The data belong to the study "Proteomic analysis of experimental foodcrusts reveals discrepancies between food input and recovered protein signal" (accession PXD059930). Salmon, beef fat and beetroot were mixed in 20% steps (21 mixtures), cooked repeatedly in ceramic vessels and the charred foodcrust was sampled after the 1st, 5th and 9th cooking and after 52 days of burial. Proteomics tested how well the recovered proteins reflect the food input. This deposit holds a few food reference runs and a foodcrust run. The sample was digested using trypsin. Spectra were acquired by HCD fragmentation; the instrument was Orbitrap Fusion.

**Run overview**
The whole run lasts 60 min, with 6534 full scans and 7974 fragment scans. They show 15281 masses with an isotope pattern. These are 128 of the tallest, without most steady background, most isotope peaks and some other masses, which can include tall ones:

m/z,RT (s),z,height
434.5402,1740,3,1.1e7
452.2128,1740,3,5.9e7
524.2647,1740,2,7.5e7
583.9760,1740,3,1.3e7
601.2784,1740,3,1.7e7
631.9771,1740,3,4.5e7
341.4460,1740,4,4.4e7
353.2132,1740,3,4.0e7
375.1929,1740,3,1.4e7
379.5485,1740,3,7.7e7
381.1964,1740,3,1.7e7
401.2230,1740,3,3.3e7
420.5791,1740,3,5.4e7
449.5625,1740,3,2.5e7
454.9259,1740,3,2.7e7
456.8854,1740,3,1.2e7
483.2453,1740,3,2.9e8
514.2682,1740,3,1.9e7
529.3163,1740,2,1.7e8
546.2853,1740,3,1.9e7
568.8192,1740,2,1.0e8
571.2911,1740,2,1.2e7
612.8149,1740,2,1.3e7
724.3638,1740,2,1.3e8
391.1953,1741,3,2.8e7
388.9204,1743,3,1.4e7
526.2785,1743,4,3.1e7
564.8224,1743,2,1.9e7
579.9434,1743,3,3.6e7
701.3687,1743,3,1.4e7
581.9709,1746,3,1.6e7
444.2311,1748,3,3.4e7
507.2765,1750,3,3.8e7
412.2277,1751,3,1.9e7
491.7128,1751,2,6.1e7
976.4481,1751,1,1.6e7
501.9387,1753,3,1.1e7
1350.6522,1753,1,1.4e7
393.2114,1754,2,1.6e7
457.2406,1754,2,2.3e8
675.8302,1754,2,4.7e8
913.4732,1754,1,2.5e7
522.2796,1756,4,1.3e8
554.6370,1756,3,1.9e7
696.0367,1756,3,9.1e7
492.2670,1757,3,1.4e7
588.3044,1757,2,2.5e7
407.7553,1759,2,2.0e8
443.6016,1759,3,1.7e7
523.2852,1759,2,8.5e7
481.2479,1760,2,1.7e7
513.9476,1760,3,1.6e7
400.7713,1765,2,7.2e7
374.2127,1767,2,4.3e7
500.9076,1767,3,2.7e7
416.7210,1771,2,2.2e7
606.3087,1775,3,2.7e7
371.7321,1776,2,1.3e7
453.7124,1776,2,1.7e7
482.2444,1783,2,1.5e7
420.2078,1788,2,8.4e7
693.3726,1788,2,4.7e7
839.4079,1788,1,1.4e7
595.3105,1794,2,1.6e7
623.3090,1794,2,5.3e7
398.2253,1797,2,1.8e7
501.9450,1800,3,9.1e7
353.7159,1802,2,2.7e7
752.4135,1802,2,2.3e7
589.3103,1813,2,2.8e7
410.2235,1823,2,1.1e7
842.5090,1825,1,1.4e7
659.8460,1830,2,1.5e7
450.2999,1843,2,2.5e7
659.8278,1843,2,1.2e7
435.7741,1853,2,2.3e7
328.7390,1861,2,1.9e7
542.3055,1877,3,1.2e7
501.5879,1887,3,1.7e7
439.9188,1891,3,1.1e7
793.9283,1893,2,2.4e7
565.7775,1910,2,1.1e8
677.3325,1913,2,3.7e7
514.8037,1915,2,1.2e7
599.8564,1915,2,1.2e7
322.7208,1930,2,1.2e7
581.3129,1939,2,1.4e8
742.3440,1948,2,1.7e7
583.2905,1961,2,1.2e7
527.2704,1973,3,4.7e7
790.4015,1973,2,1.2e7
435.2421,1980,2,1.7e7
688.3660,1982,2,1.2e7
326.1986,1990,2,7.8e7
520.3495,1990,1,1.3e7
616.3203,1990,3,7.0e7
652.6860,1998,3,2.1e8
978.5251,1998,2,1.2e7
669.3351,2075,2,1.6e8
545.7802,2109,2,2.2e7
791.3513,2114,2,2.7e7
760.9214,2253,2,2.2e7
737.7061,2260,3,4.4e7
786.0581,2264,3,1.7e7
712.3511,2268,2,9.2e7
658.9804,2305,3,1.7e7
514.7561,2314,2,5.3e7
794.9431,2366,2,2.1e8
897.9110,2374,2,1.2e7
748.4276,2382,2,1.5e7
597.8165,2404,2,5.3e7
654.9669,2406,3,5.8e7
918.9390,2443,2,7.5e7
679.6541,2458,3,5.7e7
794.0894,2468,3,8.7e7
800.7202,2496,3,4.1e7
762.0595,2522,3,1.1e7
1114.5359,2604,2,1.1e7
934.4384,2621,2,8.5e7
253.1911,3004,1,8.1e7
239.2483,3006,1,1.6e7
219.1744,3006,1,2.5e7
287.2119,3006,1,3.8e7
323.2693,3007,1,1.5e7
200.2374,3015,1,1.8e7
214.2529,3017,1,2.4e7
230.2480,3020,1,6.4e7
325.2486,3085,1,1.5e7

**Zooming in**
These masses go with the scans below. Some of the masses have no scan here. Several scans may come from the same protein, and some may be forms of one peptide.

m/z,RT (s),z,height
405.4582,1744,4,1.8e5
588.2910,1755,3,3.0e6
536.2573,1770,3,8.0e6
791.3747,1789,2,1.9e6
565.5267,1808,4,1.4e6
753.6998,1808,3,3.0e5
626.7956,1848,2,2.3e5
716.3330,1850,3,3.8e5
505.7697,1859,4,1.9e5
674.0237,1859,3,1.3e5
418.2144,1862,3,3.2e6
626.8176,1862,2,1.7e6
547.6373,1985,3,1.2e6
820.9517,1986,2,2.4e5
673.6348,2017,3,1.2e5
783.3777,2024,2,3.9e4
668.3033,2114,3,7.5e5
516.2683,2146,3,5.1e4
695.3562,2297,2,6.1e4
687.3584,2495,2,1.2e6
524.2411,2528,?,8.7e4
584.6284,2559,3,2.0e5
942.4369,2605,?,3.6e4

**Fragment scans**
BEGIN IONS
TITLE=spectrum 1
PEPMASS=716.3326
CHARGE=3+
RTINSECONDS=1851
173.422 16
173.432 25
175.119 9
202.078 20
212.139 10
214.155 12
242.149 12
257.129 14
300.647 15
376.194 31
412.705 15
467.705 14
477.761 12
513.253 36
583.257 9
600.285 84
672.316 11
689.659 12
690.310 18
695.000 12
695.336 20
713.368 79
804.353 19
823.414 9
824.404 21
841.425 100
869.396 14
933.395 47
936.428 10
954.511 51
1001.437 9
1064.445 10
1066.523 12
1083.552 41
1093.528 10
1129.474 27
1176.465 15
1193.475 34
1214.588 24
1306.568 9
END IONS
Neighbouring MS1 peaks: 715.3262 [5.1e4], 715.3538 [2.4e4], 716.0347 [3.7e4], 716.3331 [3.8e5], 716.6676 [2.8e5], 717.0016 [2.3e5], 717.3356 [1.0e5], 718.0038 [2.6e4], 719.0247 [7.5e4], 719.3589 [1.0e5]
Peptide: KM(+15.99)EGDLNEMEIQLSHSNR
Estimated confidence: 0.99
Competing matches: none
Source protein: Myosin heavy chain, fast skeletal muscle (LOC106591213, A0ABM3CJA1, Salmo salar)
Annotated peaks:
y1 175.119
y3 376.194
y4 513.253
y4 2+ 257.129
y5 600.285
y5 2+ 300.647
y6 713.368
y7 841.425
y8 954.511
y8 2+ 477.761
y9 1083.552
y10 1214.588
y11 2+ 672.316
y16 2+ 936.428
b6 690.310
b7 804.353
b8 933.395
b9 1064.445
b10 1193.475
b11 1306.568
y5-NH3 583.257
y7-H2O 823.414
y7-NH3 824.404
y7-NH3 2+ 412.705
y9-NH3 1066.523
y17-NH3 2+ 1001.437
b2-CH4SO 212.139
b8-CH4SO 869.396
b10-CH4SO 1129.474
b10-NH3 1176.465
prec-CH4SO 3+ 695.000
int. IQ-CO 214.155
int. IQ 242.149
prec-CH4SO 3+ isotope 695.336

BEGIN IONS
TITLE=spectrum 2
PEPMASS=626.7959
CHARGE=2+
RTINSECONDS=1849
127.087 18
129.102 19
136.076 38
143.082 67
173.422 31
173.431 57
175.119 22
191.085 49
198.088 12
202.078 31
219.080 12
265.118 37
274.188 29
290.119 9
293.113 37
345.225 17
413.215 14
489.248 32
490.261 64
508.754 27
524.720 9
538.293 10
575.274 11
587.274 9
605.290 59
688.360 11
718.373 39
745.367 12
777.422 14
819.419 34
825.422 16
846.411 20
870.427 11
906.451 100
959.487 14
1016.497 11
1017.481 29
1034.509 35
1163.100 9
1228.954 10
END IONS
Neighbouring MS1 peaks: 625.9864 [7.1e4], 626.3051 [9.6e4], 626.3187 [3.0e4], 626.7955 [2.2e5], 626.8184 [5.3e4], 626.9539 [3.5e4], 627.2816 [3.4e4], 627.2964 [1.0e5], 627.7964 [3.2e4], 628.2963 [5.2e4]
Peptide: SMQSTLDSEVR
Estimated confidence: 0.99
Competing matches: none
Source protein: Myosin heavy chain, fast skeletal muscle (LOC106591213, A0ABM3CJA1, Salmo salar)
Annotated peaks:
y1 175.119
y2 274.188
y4 490.261
y5 605.290
y6 718.373
y7 819.419
y8 906.451
y9 1034.509
b2 219.080
y5-H2O 587.274
y9-H2O 1016.497
y9-NH3 1017.481
y9-H2O 2+ 508.754
a2 191.085

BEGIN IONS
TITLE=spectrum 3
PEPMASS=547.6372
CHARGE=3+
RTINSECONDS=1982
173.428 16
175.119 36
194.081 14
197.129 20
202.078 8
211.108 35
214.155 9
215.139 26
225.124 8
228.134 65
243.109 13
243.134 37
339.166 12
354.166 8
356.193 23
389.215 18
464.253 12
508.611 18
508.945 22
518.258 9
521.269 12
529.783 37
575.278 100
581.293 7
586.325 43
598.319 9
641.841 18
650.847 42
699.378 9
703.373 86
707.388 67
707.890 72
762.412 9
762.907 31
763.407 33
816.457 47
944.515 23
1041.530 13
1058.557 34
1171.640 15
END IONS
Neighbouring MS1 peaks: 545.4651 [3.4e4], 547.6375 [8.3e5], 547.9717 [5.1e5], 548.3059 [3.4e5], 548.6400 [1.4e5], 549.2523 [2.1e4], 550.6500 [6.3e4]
Peptide: VQLELNQIKGEVDR
Estimated confidence: 0.99
Competing matches: none
Source protein: Myosin heavy chain, fast skeletal muscle (LOC106591213, A0ABM3CJA1, Salmo salar)
Annotated peaks:
y1 175.119
y3 389.215
y4 518.258
y5 575.278
y6 703.373
y7 816.457
y8 944.515
y9 1058.557
y9 2+ 529.783
y10 1171.640
y10 2+ 586.325
y11 2+ 650.847
y12 2+ 707.388
b2 228.134
y8-NH3 2+ 464.253
y9-NH3 1041.530
y9-NH3 2+ 521.269
y11-H2O 2+ 641.841
y13-H2O 2+ 762.412
y13-NH3 2+ 762.907
b2-NH3 211.108
int. LE-CO 215.139
int. LE-H2O 225.124
int. NQ 243.109
int. LE 243.134
int. LNQ 356.193
y12 2+ isotope 707.890
y13-NH3 2+ isotope 763.407

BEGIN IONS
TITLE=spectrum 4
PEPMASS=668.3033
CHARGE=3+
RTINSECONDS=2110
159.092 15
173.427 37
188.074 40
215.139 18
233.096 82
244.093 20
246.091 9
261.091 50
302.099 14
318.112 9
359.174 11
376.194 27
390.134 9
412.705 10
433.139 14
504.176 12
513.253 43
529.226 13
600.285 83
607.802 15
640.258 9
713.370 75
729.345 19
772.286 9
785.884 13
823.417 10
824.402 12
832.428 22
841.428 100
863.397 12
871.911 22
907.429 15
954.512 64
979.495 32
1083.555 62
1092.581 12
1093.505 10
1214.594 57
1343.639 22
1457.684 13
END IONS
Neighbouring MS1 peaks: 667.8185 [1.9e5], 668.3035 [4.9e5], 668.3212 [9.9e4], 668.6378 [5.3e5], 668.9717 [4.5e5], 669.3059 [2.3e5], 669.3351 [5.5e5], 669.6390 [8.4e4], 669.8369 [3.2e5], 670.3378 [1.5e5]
Against scan 1, the neutral mass is about 144.09 Da lighter. The peaks in common include that scan's y3, y4, y5, y6, y7, y8, y9 and y10.
Peptide: MEGDLNEMEIQLSHSNR
Estimated confidence: 0.99
Competing matches: none
Source protein: Myosin heavy chain, fast skeletal muscle (LOC106591213, A0ABM3CJA1, Salmo salar)
Annotated peaks:
y3 376.194
y4 513.253
y5 600.285
y6 713.370
y7 841.428
y8 954.512
y9 1083.555
y10 1214.594
y10 2+ 607.802
y11 1343.639
y12 1457.684
y12 2+ 729.345
y13 2+ 785.884
y15 2+ 871.911
b2 261.091
b3 318.112
b4 433.139
y7-H2O 823.417
y7-NH3 824.402
y7-NH3 2+ 412.705
y15-NH3 2+ 863.397
b7-NH3 772.286
a2 233.096
int. NE 244.093
int. EGD 302.099
int. EME 390.134
int. NEME 504.176

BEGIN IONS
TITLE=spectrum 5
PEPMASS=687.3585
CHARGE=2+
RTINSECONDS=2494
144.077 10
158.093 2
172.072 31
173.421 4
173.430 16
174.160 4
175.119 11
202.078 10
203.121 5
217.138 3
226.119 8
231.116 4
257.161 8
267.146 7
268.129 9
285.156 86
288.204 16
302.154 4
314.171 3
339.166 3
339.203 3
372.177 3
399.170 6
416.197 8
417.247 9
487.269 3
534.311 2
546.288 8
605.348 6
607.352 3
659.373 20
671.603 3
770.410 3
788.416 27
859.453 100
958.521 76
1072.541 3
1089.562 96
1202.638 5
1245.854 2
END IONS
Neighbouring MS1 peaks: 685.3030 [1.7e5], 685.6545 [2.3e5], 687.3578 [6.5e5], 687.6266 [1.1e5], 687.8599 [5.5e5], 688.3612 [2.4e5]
Peptide: NGLMVAEIEELR
Estimated confidence: 0.99
Competing matches: none
Source protein: Myosin heavy chain, fast skeletal muscle (LOC106591213, A0ABM3CJA1, Salmo salar)
Annotated peaks:
y1 175.119
y2 288.204
y3 417.247
y4 546.288
y5 659.373
y6 788.416
y7 859.453
y8 958.521
y9 1089.562
y10 1202.638
b2 172.072
b3 285.156
b4 416.197
y1-NH3 158.093
y6-H2O 770.410
y9-NH3 1072.541
b3-H2O 267.146
b3-NH3 268.129
b4-NH3 399.170
a2 144.077
a3 257.161
int. MV-CO 203.121
int. MV 231.116
int. GLM 302.154
int. AEI 314.171
int. EIE 372.177

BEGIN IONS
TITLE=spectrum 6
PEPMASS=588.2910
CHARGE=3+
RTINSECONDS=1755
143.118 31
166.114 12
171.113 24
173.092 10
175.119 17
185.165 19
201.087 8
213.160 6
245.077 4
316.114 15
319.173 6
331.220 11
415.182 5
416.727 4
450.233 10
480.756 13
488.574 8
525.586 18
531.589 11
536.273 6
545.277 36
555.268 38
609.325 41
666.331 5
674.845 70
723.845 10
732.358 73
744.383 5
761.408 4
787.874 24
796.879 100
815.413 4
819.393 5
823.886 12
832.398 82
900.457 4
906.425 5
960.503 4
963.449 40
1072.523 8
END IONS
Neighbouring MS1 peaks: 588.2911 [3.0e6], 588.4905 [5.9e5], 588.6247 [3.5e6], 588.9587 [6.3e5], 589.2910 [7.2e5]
Peptide: VAEDMKEQAAMVERR
Estimated confidence: 0.99
Competing matches: none
Source protein: Myosin heavy chain, fast skeletal muscle (LOC106591213, A0ABM3CJA1, Salmo salar)
Annotated peaks:
y1 175.119
y2 331.220
y2 2+ 166.114
y6 761.408
y7 2+ 416.727
y8 960.503
y8 2+ 480.756
y9 2+ 545.277
y10 2+ 609.325
y11 2+ 674.845
y12 2+ 732.358
y12 3+ 488.574
y13 2+ 796.879
y13 3+ 531.589
y14 2+ 832.398
y14 3+ 555.268
b2 171.113
b4 415.182
y6-NH3 744.383
y7-NH3 815.413
y9-NH3 1072.523
y9-H2O 2+ 536.273
y11-NH3 2+ 666.331
y12-NH3 2+ 723.845
y13-H2O 2+ 787.874
y14-NH3 2+ 823.886
a2 143.118
int. AE-CO 173.092
int. AE 201.087
int. ED 245.077
int. AED 316.114
Probable second peptide in the scan: VIGSGTNLDSGR [z=2] - b2 213.160, y3 319.173, y8 819.393, y9 906.425, y10 963.449

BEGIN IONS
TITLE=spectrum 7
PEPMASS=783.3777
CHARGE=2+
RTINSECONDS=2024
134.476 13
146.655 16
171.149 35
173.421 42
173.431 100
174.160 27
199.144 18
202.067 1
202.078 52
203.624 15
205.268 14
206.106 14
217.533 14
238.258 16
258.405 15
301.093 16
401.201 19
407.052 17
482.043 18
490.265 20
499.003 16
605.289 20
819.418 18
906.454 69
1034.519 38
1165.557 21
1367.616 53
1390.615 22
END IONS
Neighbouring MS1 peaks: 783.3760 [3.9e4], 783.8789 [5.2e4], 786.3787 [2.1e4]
Relative to scan 2, this peptide measures about 313.16 Da heavier. Recurring here: scan 2's y4, y5, y7, y8 and y9.
Peptide: VVDSMQSTLDSEVR
Estimated confidence: 0.99
Competing matches: none
Source protein: Myosin heavy chain, fast skeletal muscle (LOC106591213, A0ABM3CJA1, Salmo salar)
Annotated peaks:
y4 490.265
y5 605.289
y7 819.418
y8 906.454
y9 1034.519
y10 1165.557
y12 1367.616
b2 199.144
b4 401.201
a2 171.149

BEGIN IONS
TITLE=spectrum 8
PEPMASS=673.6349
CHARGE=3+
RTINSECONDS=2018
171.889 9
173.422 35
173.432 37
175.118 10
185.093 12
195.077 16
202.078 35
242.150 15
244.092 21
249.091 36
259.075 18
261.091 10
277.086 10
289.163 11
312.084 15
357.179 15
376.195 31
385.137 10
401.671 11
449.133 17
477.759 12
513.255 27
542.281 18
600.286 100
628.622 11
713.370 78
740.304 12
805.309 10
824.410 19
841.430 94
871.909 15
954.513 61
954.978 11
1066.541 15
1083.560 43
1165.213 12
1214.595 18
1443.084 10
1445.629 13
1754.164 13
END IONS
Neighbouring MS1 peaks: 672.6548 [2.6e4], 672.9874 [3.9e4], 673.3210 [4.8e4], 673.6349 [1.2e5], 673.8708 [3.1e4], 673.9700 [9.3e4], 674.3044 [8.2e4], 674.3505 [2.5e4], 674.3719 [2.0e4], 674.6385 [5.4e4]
Against scan 4, the neutral mass is about 15.99 Da heavier. Shared peaks include scan 4's y4, y5, y6, y7, y8, y9, y10 and y15 2+. Shifted by that mass: that scan's b2 to 277.086, b4 to 449.133.
Peptide: M(+15.99)EGDLNEMEIQLSHSNR
Estimated confidence: 0.99
Competing matches: none
Source protein: Myosin heavy chain, fast skeletal muscle (LOC106591213, A0ABM3CJA1, Salmo salar)
Annotated peaks:
y1 175.118
y2 289.163
y3 376.195
y4 513.255
y5 600.286
y6 713.370
y7 841.430
y8 954.513
y8 2+ 477.759
y9 1083.560
y9 2+ 542.281
y10 1214.595
y15 2+ 871.909
b2 277.086
b4 449.133
b7 805.309
y7-NH3 824.410
y9-NH3 1066.541
b2-H2O 259.075
b4-CH4SO 385.137
a2 249.091
int. IQ 242.150
int. NE 244.092
int. EM 261.091
int. LNE 357.179

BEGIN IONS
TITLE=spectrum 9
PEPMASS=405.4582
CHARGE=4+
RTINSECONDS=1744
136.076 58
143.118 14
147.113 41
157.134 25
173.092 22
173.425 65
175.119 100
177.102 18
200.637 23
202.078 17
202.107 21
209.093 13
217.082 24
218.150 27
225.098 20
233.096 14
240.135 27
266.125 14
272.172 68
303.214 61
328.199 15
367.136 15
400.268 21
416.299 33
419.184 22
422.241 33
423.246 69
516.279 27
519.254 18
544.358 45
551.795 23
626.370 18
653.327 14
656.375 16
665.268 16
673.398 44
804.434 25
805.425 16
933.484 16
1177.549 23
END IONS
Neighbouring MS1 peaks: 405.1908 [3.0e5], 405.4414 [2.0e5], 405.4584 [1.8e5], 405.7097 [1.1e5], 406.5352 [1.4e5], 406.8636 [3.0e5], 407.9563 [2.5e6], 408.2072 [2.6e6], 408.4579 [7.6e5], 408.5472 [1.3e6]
Peptide: IAEKDEEMEQIKR
Estimated confidence: 0.50
Competing matches: LAEKDEEMEQIKR (0.50)
The I/L forms fit the peaks equally well.
Source protein: Myosin heavy chain, fast skeletal muscle (LOC106591213, A0ABM3CJA1, Salmo salar)
Annotated peaks (top candidate):
y1 175.119
y2 303.214
y3 416.299
y4 544.358
y5 673.398
y6 804.434
y7 933.484
y9 1177.549
y10 2+ 653.327
y5-NH3 656.375
y5-H2O 2+ 328.199
a2 157.134

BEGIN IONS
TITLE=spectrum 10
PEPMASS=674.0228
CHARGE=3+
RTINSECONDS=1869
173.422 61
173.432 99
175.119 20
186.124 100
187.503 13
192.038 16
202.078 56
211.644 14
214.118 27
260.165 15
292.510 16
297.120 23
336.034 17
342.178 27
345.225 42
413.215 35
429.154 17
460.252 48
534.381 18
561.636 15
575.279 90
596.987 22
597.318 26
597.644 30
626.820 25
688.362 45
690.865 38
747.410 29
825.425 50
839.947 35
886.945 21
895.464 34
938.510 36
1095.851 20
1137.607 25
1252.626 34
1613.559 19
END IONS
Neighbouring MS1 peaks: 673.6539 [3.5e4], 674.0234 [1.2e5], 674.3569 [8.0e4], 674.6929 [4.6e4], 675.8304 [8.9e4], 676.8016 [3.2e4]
Peptide: NVQGQLKDAQLHLDDAVR
Estimated confidence: 0.99
Competing matches: none
Source protein: Myosin heavy chain, fast skeletal muscle (LOC106591213, A0ABM3CJA1, Salmo salar)
Annotated peaks:
y1 175.119
y3 345.225
y4 460.252
y5 575.279
y6 688.362
y7 825.425
y7 2+ 413.215
y8 938.510
y10 1137.607
y11 1252.626
y11 2+ 626.820
y12 2+ 690.865
y13 2+ 747.410
y15 2+ 839.947
b2 214.118
b3 342.178
y16-NH3 2+ 895.464
a2 186.124

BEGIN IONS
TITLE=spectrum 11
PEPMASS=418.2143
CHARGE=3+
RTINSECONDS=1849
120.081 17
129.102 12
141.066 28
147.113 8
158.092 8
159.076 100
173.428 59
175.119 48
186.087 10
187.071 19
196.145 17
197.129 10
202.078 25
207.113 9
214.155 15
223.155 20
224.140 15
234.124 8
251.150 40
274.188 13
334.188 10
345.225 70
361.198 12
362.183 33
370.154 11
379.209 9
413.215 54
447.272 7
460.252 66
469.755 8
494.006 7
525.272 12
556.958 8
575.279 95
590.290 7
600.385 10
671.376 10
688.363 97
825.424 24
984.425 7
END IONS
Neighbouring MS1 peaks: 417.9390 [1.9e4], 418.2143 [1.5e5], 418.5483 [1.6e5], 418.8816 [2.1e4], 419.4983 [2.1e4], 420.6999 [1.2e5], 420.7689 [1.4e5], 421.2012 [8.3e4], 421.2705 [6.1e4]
Compared with scan 10, the neutral mass is about 767.43 Da lighter. Shared peaks include scan 10's y1, y3, y4, y5, y6, y7 and y7 2+.
Peptide: DAQLHLDDAVR
Estimated confidence: 0.99
Competing matches: none
Source protein: Myosin heavy chain, fast skeletal muscle (LOC106591213, A0ABM3CJA1, Salmo salar)
Annotated peaks:
y1 175.119
y2 274.188
y3 345.225
y4 460.252
y5 575.279
y6 688.363
y7 825.424
y7 2+ 413.215
y8 2+ 469.755
b2 187.071
y1-NH3 158.092
y9-NH3 2+ 525.272
a2 159.076
int. LH-CO 223.155
int. LH 251.150
int. QLH 379.209

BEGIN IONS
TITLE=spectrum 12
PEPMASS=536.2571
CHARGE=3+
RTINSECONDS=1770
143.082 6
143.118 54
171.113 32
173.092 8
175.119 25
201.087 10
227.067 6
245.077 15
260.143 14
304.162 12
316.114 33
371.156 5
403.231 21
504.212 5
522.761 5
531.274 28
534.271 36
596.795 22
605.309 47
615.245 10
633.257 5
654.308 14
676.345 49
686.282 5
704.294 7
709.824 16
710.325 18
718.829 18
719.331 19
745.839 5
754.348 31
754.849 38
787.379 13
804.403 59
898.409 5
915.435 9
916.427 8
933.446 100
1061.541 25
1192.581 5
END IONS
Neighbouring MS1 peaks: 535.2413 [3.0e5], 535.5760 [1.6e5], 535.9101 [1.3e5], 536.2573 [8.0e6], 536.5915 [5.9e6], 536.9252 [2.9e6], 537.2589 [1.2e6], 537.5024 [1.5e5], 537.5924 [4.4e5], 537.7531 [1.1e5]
Against scan 6, the neutral mass is about 156.10 Da lighter. The peaks in common include that scan's b2 and y1. Shifted by that mass, divided by the ion's charge: scan 6's y6 to 605.309 (y5 here), y8 to 804.403 (y7 here), y10 2+ to 531.274 (y9 2+ here), y11 2+ to 596.795 (y10 2+ here), y12 2+ to 654.308 (y11 2+ here).
Peptide: VAEDMKEQAAMVER
Estimated confidence: 0.99
Competing matches: none
Source protein: Myosin heavy chain, fast skeletal muscle (LOC106591213, A0ABM3CJA1, Salmo salar)
Annotated peaks:
y1 175.119
y2 304.162
y3 403.231
y4 534.271
y5 605.309
y6 676.345
y7 804.403
y8 933.446
y9 1061.541
y9 2+ 531.274
y10 1192.581
y10 2+ 596.795
y11 2+ 654.308
y12 2+ 718.829
y13 2+ 754.348
b2 171.113
y7-NH3 787.379
y8-H2O 915.435
y8-NH3 916.427
y9-NH3 2+ 522.761
y12-H2O 2+ 709.824
y13-NH3 2+ 745.839
a2 143.118
int. AA 143.082
int. AE-CO 173.092
int. AE 201.087
int. ED-H2O 227.067
int. ED 245.077
int. MK 260.143
int. AED 316.114
int. EDMK 504.212
y12-H2O 2+ isotope 710.325
y12 2+ isotope 719.331
y13 2+ isotope 754.849

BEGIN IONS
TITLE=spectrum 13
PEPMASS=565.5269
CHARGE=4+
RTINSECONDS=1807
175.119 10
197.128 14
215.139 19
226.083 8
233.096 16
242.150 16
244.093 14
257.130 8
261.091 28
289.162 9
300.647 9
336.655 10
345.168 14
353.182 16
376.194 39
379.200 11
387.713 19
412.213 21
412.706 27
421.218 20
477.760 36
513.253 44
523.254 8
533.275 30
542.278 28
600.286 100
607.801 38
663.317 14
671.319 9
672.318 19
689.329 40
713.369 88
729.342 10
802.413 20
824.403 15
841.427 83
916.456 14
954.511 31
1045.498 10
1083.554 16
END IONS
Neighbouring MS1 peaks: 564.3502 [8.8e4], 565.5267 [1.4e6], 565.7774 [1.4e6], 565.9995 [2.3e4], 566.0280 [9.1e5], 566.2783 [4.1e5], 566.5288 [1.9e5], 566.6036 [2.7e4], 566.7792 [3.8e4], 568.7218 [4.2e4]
Compared with scan 4, this peptide measures about 256.19 Da heavier. The peaks in common include that scan's y4, y5, y6, y7, y8, y9, y10 2+ and y12 2+. Shifted by that mass: scan 4's b4 to 689.329 (b6 here).
Peptide: KKMEGDLNEMEIQLSHSNR
Estimated confidence: 0.99
Competing matches: none
Source protein: Myosin heavy chain, fast skeletal muscle (LOC106591213, A0ABM3CJA1, Salmo salar)
Annotated peaks:
y1 175.119
y2 289.162
y3 376.194
y4 513.253
y4 2+ 257.130
y5 600.286
y5 2+ 300.647
y6 713.369
y7 841.427
y7 2+ 421.218
y8 954.511
y8 2+ 477.760
y9 1083.554
y9 2+ 542.278
y10 2+ 607.801
y11 2+ 672.318
y12 2+ 729.342
b6 689.329
b6 2+ 345.168
b7 802.413
b8 916.456
b9 1045.498
b9 2+ 523.254
y7-NH3 824.403
y7-H2O 2+ 412.213
y7-NH3 2+ 412.706
y9-H2O 2+ 533.275
y11-H2O 2+ 663.317
b6-H2O 671.319
b6-NH3 2+ 336.655
int. NE-H2O 226.083
int. ME-CO 233.096
int. IQ 242.150
int. NE 244.093
int. ME 261.091

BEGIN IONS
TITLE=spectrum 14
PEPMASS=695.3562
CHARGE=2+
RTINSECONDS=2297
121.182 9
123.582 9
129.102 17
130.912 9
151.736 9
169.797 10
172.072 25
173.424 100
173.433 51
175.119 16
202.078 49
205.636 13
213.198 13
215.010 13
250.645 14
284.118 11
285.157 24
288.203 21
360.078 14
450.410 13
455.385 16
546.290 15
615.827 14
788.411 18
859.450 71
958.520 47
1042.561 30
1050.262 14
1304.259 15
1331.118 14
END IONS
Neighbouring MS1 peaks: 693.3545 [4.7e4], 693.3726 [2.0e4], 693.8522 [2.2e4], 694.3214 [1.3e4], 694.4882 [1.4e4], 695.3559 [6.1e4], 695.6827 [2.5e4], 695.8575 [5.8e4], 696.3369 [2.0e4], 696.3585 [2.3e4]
Compared with scan 5, the neutral mass is about 16.00 Da heavier. Shared peaks include scan 5's b2, b3, y1, y2, y4, y6, y7 and y8.
Peptide: NGLM(+15.99)VAEIEELR
Estimated confidence: 0.99
Competing matches: none
Source protein: Myosin heavy chain, fast skeletal muscle (LOC106591213, A0ABM3CJA1, Salmo salar)
Annotated peaks:
y1 175.119
y2 288.203
y4 546.290
y6 788.411
y7 859.450
y8 958.520
b2 172.072
b3 285.157

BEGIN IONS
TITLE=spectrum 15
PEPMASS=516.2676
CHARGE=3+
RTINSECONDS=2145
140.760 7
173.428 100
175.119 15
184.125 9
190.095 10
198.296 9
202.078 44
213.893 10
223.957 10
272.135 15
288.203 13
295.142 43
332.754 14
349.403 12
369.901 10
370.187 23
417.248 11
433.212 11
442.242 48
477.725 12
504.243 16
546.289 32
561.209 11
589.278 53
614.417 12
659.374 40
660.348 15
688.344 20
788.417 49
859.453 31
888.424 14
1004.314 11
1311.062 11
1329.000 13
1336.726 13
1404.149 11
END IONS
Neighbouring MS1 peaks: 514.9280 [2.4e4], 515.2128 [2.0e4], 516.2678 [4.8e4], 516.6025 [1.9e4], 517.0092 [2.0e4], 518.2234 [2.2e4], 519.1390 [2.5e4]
Relative to scan 14, this peptide measures about 157.08 Da heavier. Shared peaks include that scan's y1, y2, y4, y6 and y7. Moved by the same mass: scan 14's b3 to 442.242 (b4 here).
Peptide: RN(+0.98)GLM(+15.99)VAEIEELR
Estimated confidence: 0.98
Competing matches: none
Source protein: Myosin heavy chain, fast skeletal muscle (LOC106591213, A0ABM3CJA1, Salmo salar)
Annotated peaks:
y1 175.119
y2 288.203
y3 417.248
y4 546.289
y5 659.374
y6 788.417
y7 859.453
b2 272.135
b4 442.242
b5 589.278
b5 2+ 295.142
b6 688.344
b8 888.424
a6 660.348

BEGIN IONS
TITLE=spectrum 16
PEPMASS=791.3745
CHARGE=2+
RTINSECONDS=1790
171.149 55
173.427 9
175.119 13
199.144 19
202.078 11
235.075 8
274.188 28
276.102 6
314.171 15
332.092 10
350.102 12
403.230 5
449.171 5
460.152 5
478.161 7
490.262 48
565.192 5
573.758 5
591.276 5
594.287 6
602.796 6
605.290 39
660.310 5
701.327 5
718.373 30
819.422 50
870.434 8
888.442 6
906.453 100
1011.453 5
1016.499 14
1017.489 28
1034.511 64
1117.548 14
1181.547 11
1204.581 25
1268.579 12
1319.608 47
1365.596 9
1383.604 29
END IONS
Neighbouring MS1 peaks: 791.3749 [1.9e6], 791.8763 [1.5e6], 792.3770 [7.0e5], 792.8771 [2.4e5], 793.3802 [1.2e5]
Relative to scan 7, the neutral mass is about 15.99 Da heavier. Shared peaks include scan 7's b2, y4, y5, y7, y8 and y9. Moved by the same mass: that scan's y10 to 1181.547, y12 to 1383.604.
Peptide: VVDSM(+15.99)QSTLDSEVR
Estimated confidence: 0.99
Competing matches: none
Source protein: Myosin heavy chain, fast skeletal muscle (LOC106591213, A0ABM3CJA1, Salmo salar)
Annotated peaks:
y1 175.119
y2 274.188
y3 403.230
y4 490.262
y5 605.290
y6 718.373
y7 819.422
y8 906.453
y9 1034.511
y10 1181.547
y10 2+ 591.276
y11 1268.579
y12 1383.604
b2 199.144
b3 314.171
y8-H2O 888.442
y9-H2O 1016.499
y9-NH3 1017.489
y10-CH4SO 1117.548
y11-CH4SO 1204.581
y12-CH4SO 1319.608
y12-H2O 1365.596
a2 171.149
int. SM(+15.99) 235.075
int. M(+15.99)Q 276.102
int. DSM(+15.99)-H2O 332.092
int. DSM(+15.99) 350.102
int. VDSM(+15.99) 449.171
int. DSM(+15.99)Q 478.161

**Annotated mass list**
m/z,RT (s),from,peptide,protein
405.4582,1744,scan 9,IAEKDEEMEQIKR (I or L uncertain),"Myosin heavy chain, fast skeletal muscle (A0ABM3CJA1)"
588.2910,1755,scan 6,VAEDMKEQAAMVERR,"Myosin heavy chain, fast skeletal muscle (A0ABM3CJA1)"
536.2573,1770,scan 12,VAEDMKEQAAMVER,"Myosin heavy chain, fast skeletal muscle (A0ABM3CJA1)"
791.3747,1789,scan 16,VVDSM(+15.99)QSTLDSEVR,"Myosin heavy chain, fast skeletal muscle (A0ABM3CJA1)"
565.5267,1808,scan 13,KKMEGDLNEMEIQLSHSNR,"Myosin heavy chain, fast skeletal muscle (A0ABM3CJA1)"
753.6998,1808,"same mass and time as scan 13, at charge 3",KKMEGDLNEMEIQLSHSNR,"Myosin heavy chain, fast skeletal muscle (A0ABM3CJA1)"
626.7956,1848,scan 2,SMQSTLDSEVR,"Myosin heavy chain, fast skeletal muscle (A0ABM3CJA1)"
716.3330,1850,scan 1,KM(+15.99)EGDLNEMEIQLSHSNR,"Myosin heavy chain, fast skeletal muscle (A0ABM3CJA1)"
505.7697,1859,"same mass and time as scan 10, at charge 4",NVQGQLKDAQLHLDDAVR,"Myosin heavy chain, fast skeletal muscle (A0ABM3CJA1)"
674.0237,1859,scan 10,NVQGQLKDAQLHLDDAVR,"Myosin heavy chain, fast skeletal muscle (A0ABM3CJA1)"
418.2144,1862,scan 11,DAQLHLDDAVR,"Myosin heavy chain, fast skeletal muscle (A0ABM3CJA1)"
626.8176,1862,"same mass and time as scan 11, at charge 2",DAQLHLDDAVR,"Myosin heavy chain, fast skeletal muscle (A0ABM3CJA1)"
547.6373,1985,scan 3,VQLELNQIKGEVDR,"Myosin heavy chain, fast skeletal muscle (A0ABM3CJA1)"
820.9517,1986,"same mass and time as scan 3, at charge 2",VQLELNQIKGEVDR,"Myosin heavy chain, fast skeletal muscle (A0ABM3CJA1)"
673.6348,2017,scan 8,M(+15.99)EGDLNEMEIQLSHSNR,"Myosin heavy chain, fast skeletal muscle (A0ABM3CJA1)"
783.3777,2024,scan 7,VVDSMQSTLDSEVR,"Myosin heavy chain, fast skeletal muscle (A0ABM3CJA1)"
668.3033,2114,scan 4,MEGDLNEMEIQLSHSNR,"Myosin heavy chain, fast skeletal muscle (A0ABM3CJA1)"
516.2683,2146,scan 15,RN(+0.98)GLM(+15.99)VAEIEELR,"Myosin heavy chain, fast skeletal muscle (A0ABM3CJA1)"
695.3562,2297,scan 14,NGLM(+15.99)VAEIEELR,"Myosin heavy chain, fast skeletal muscle (A0ABM3CJA1)"
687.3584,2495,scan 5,NGLMVAEIEELR,"Myosin heavy chain, fast skeletal muscle (A0ABM3CJA1)"
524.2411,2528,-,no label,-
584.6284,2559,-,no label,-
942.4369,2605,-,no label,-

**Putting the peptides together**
- Scans 1, 2, 3, 4, 5, 6, 7, 8, 9, 10, 11, 12, 13, 14, 15 and 16: 13 peptides of Myosin heavy chain, fast skeletal muscle (LOC106591213, A0ABM3CJA1, Salmo salar). These scans cover residues 1563-1576, 1578-1590, 1595-1608, 1618-1636 and 1647-1691 of its 1937 residues.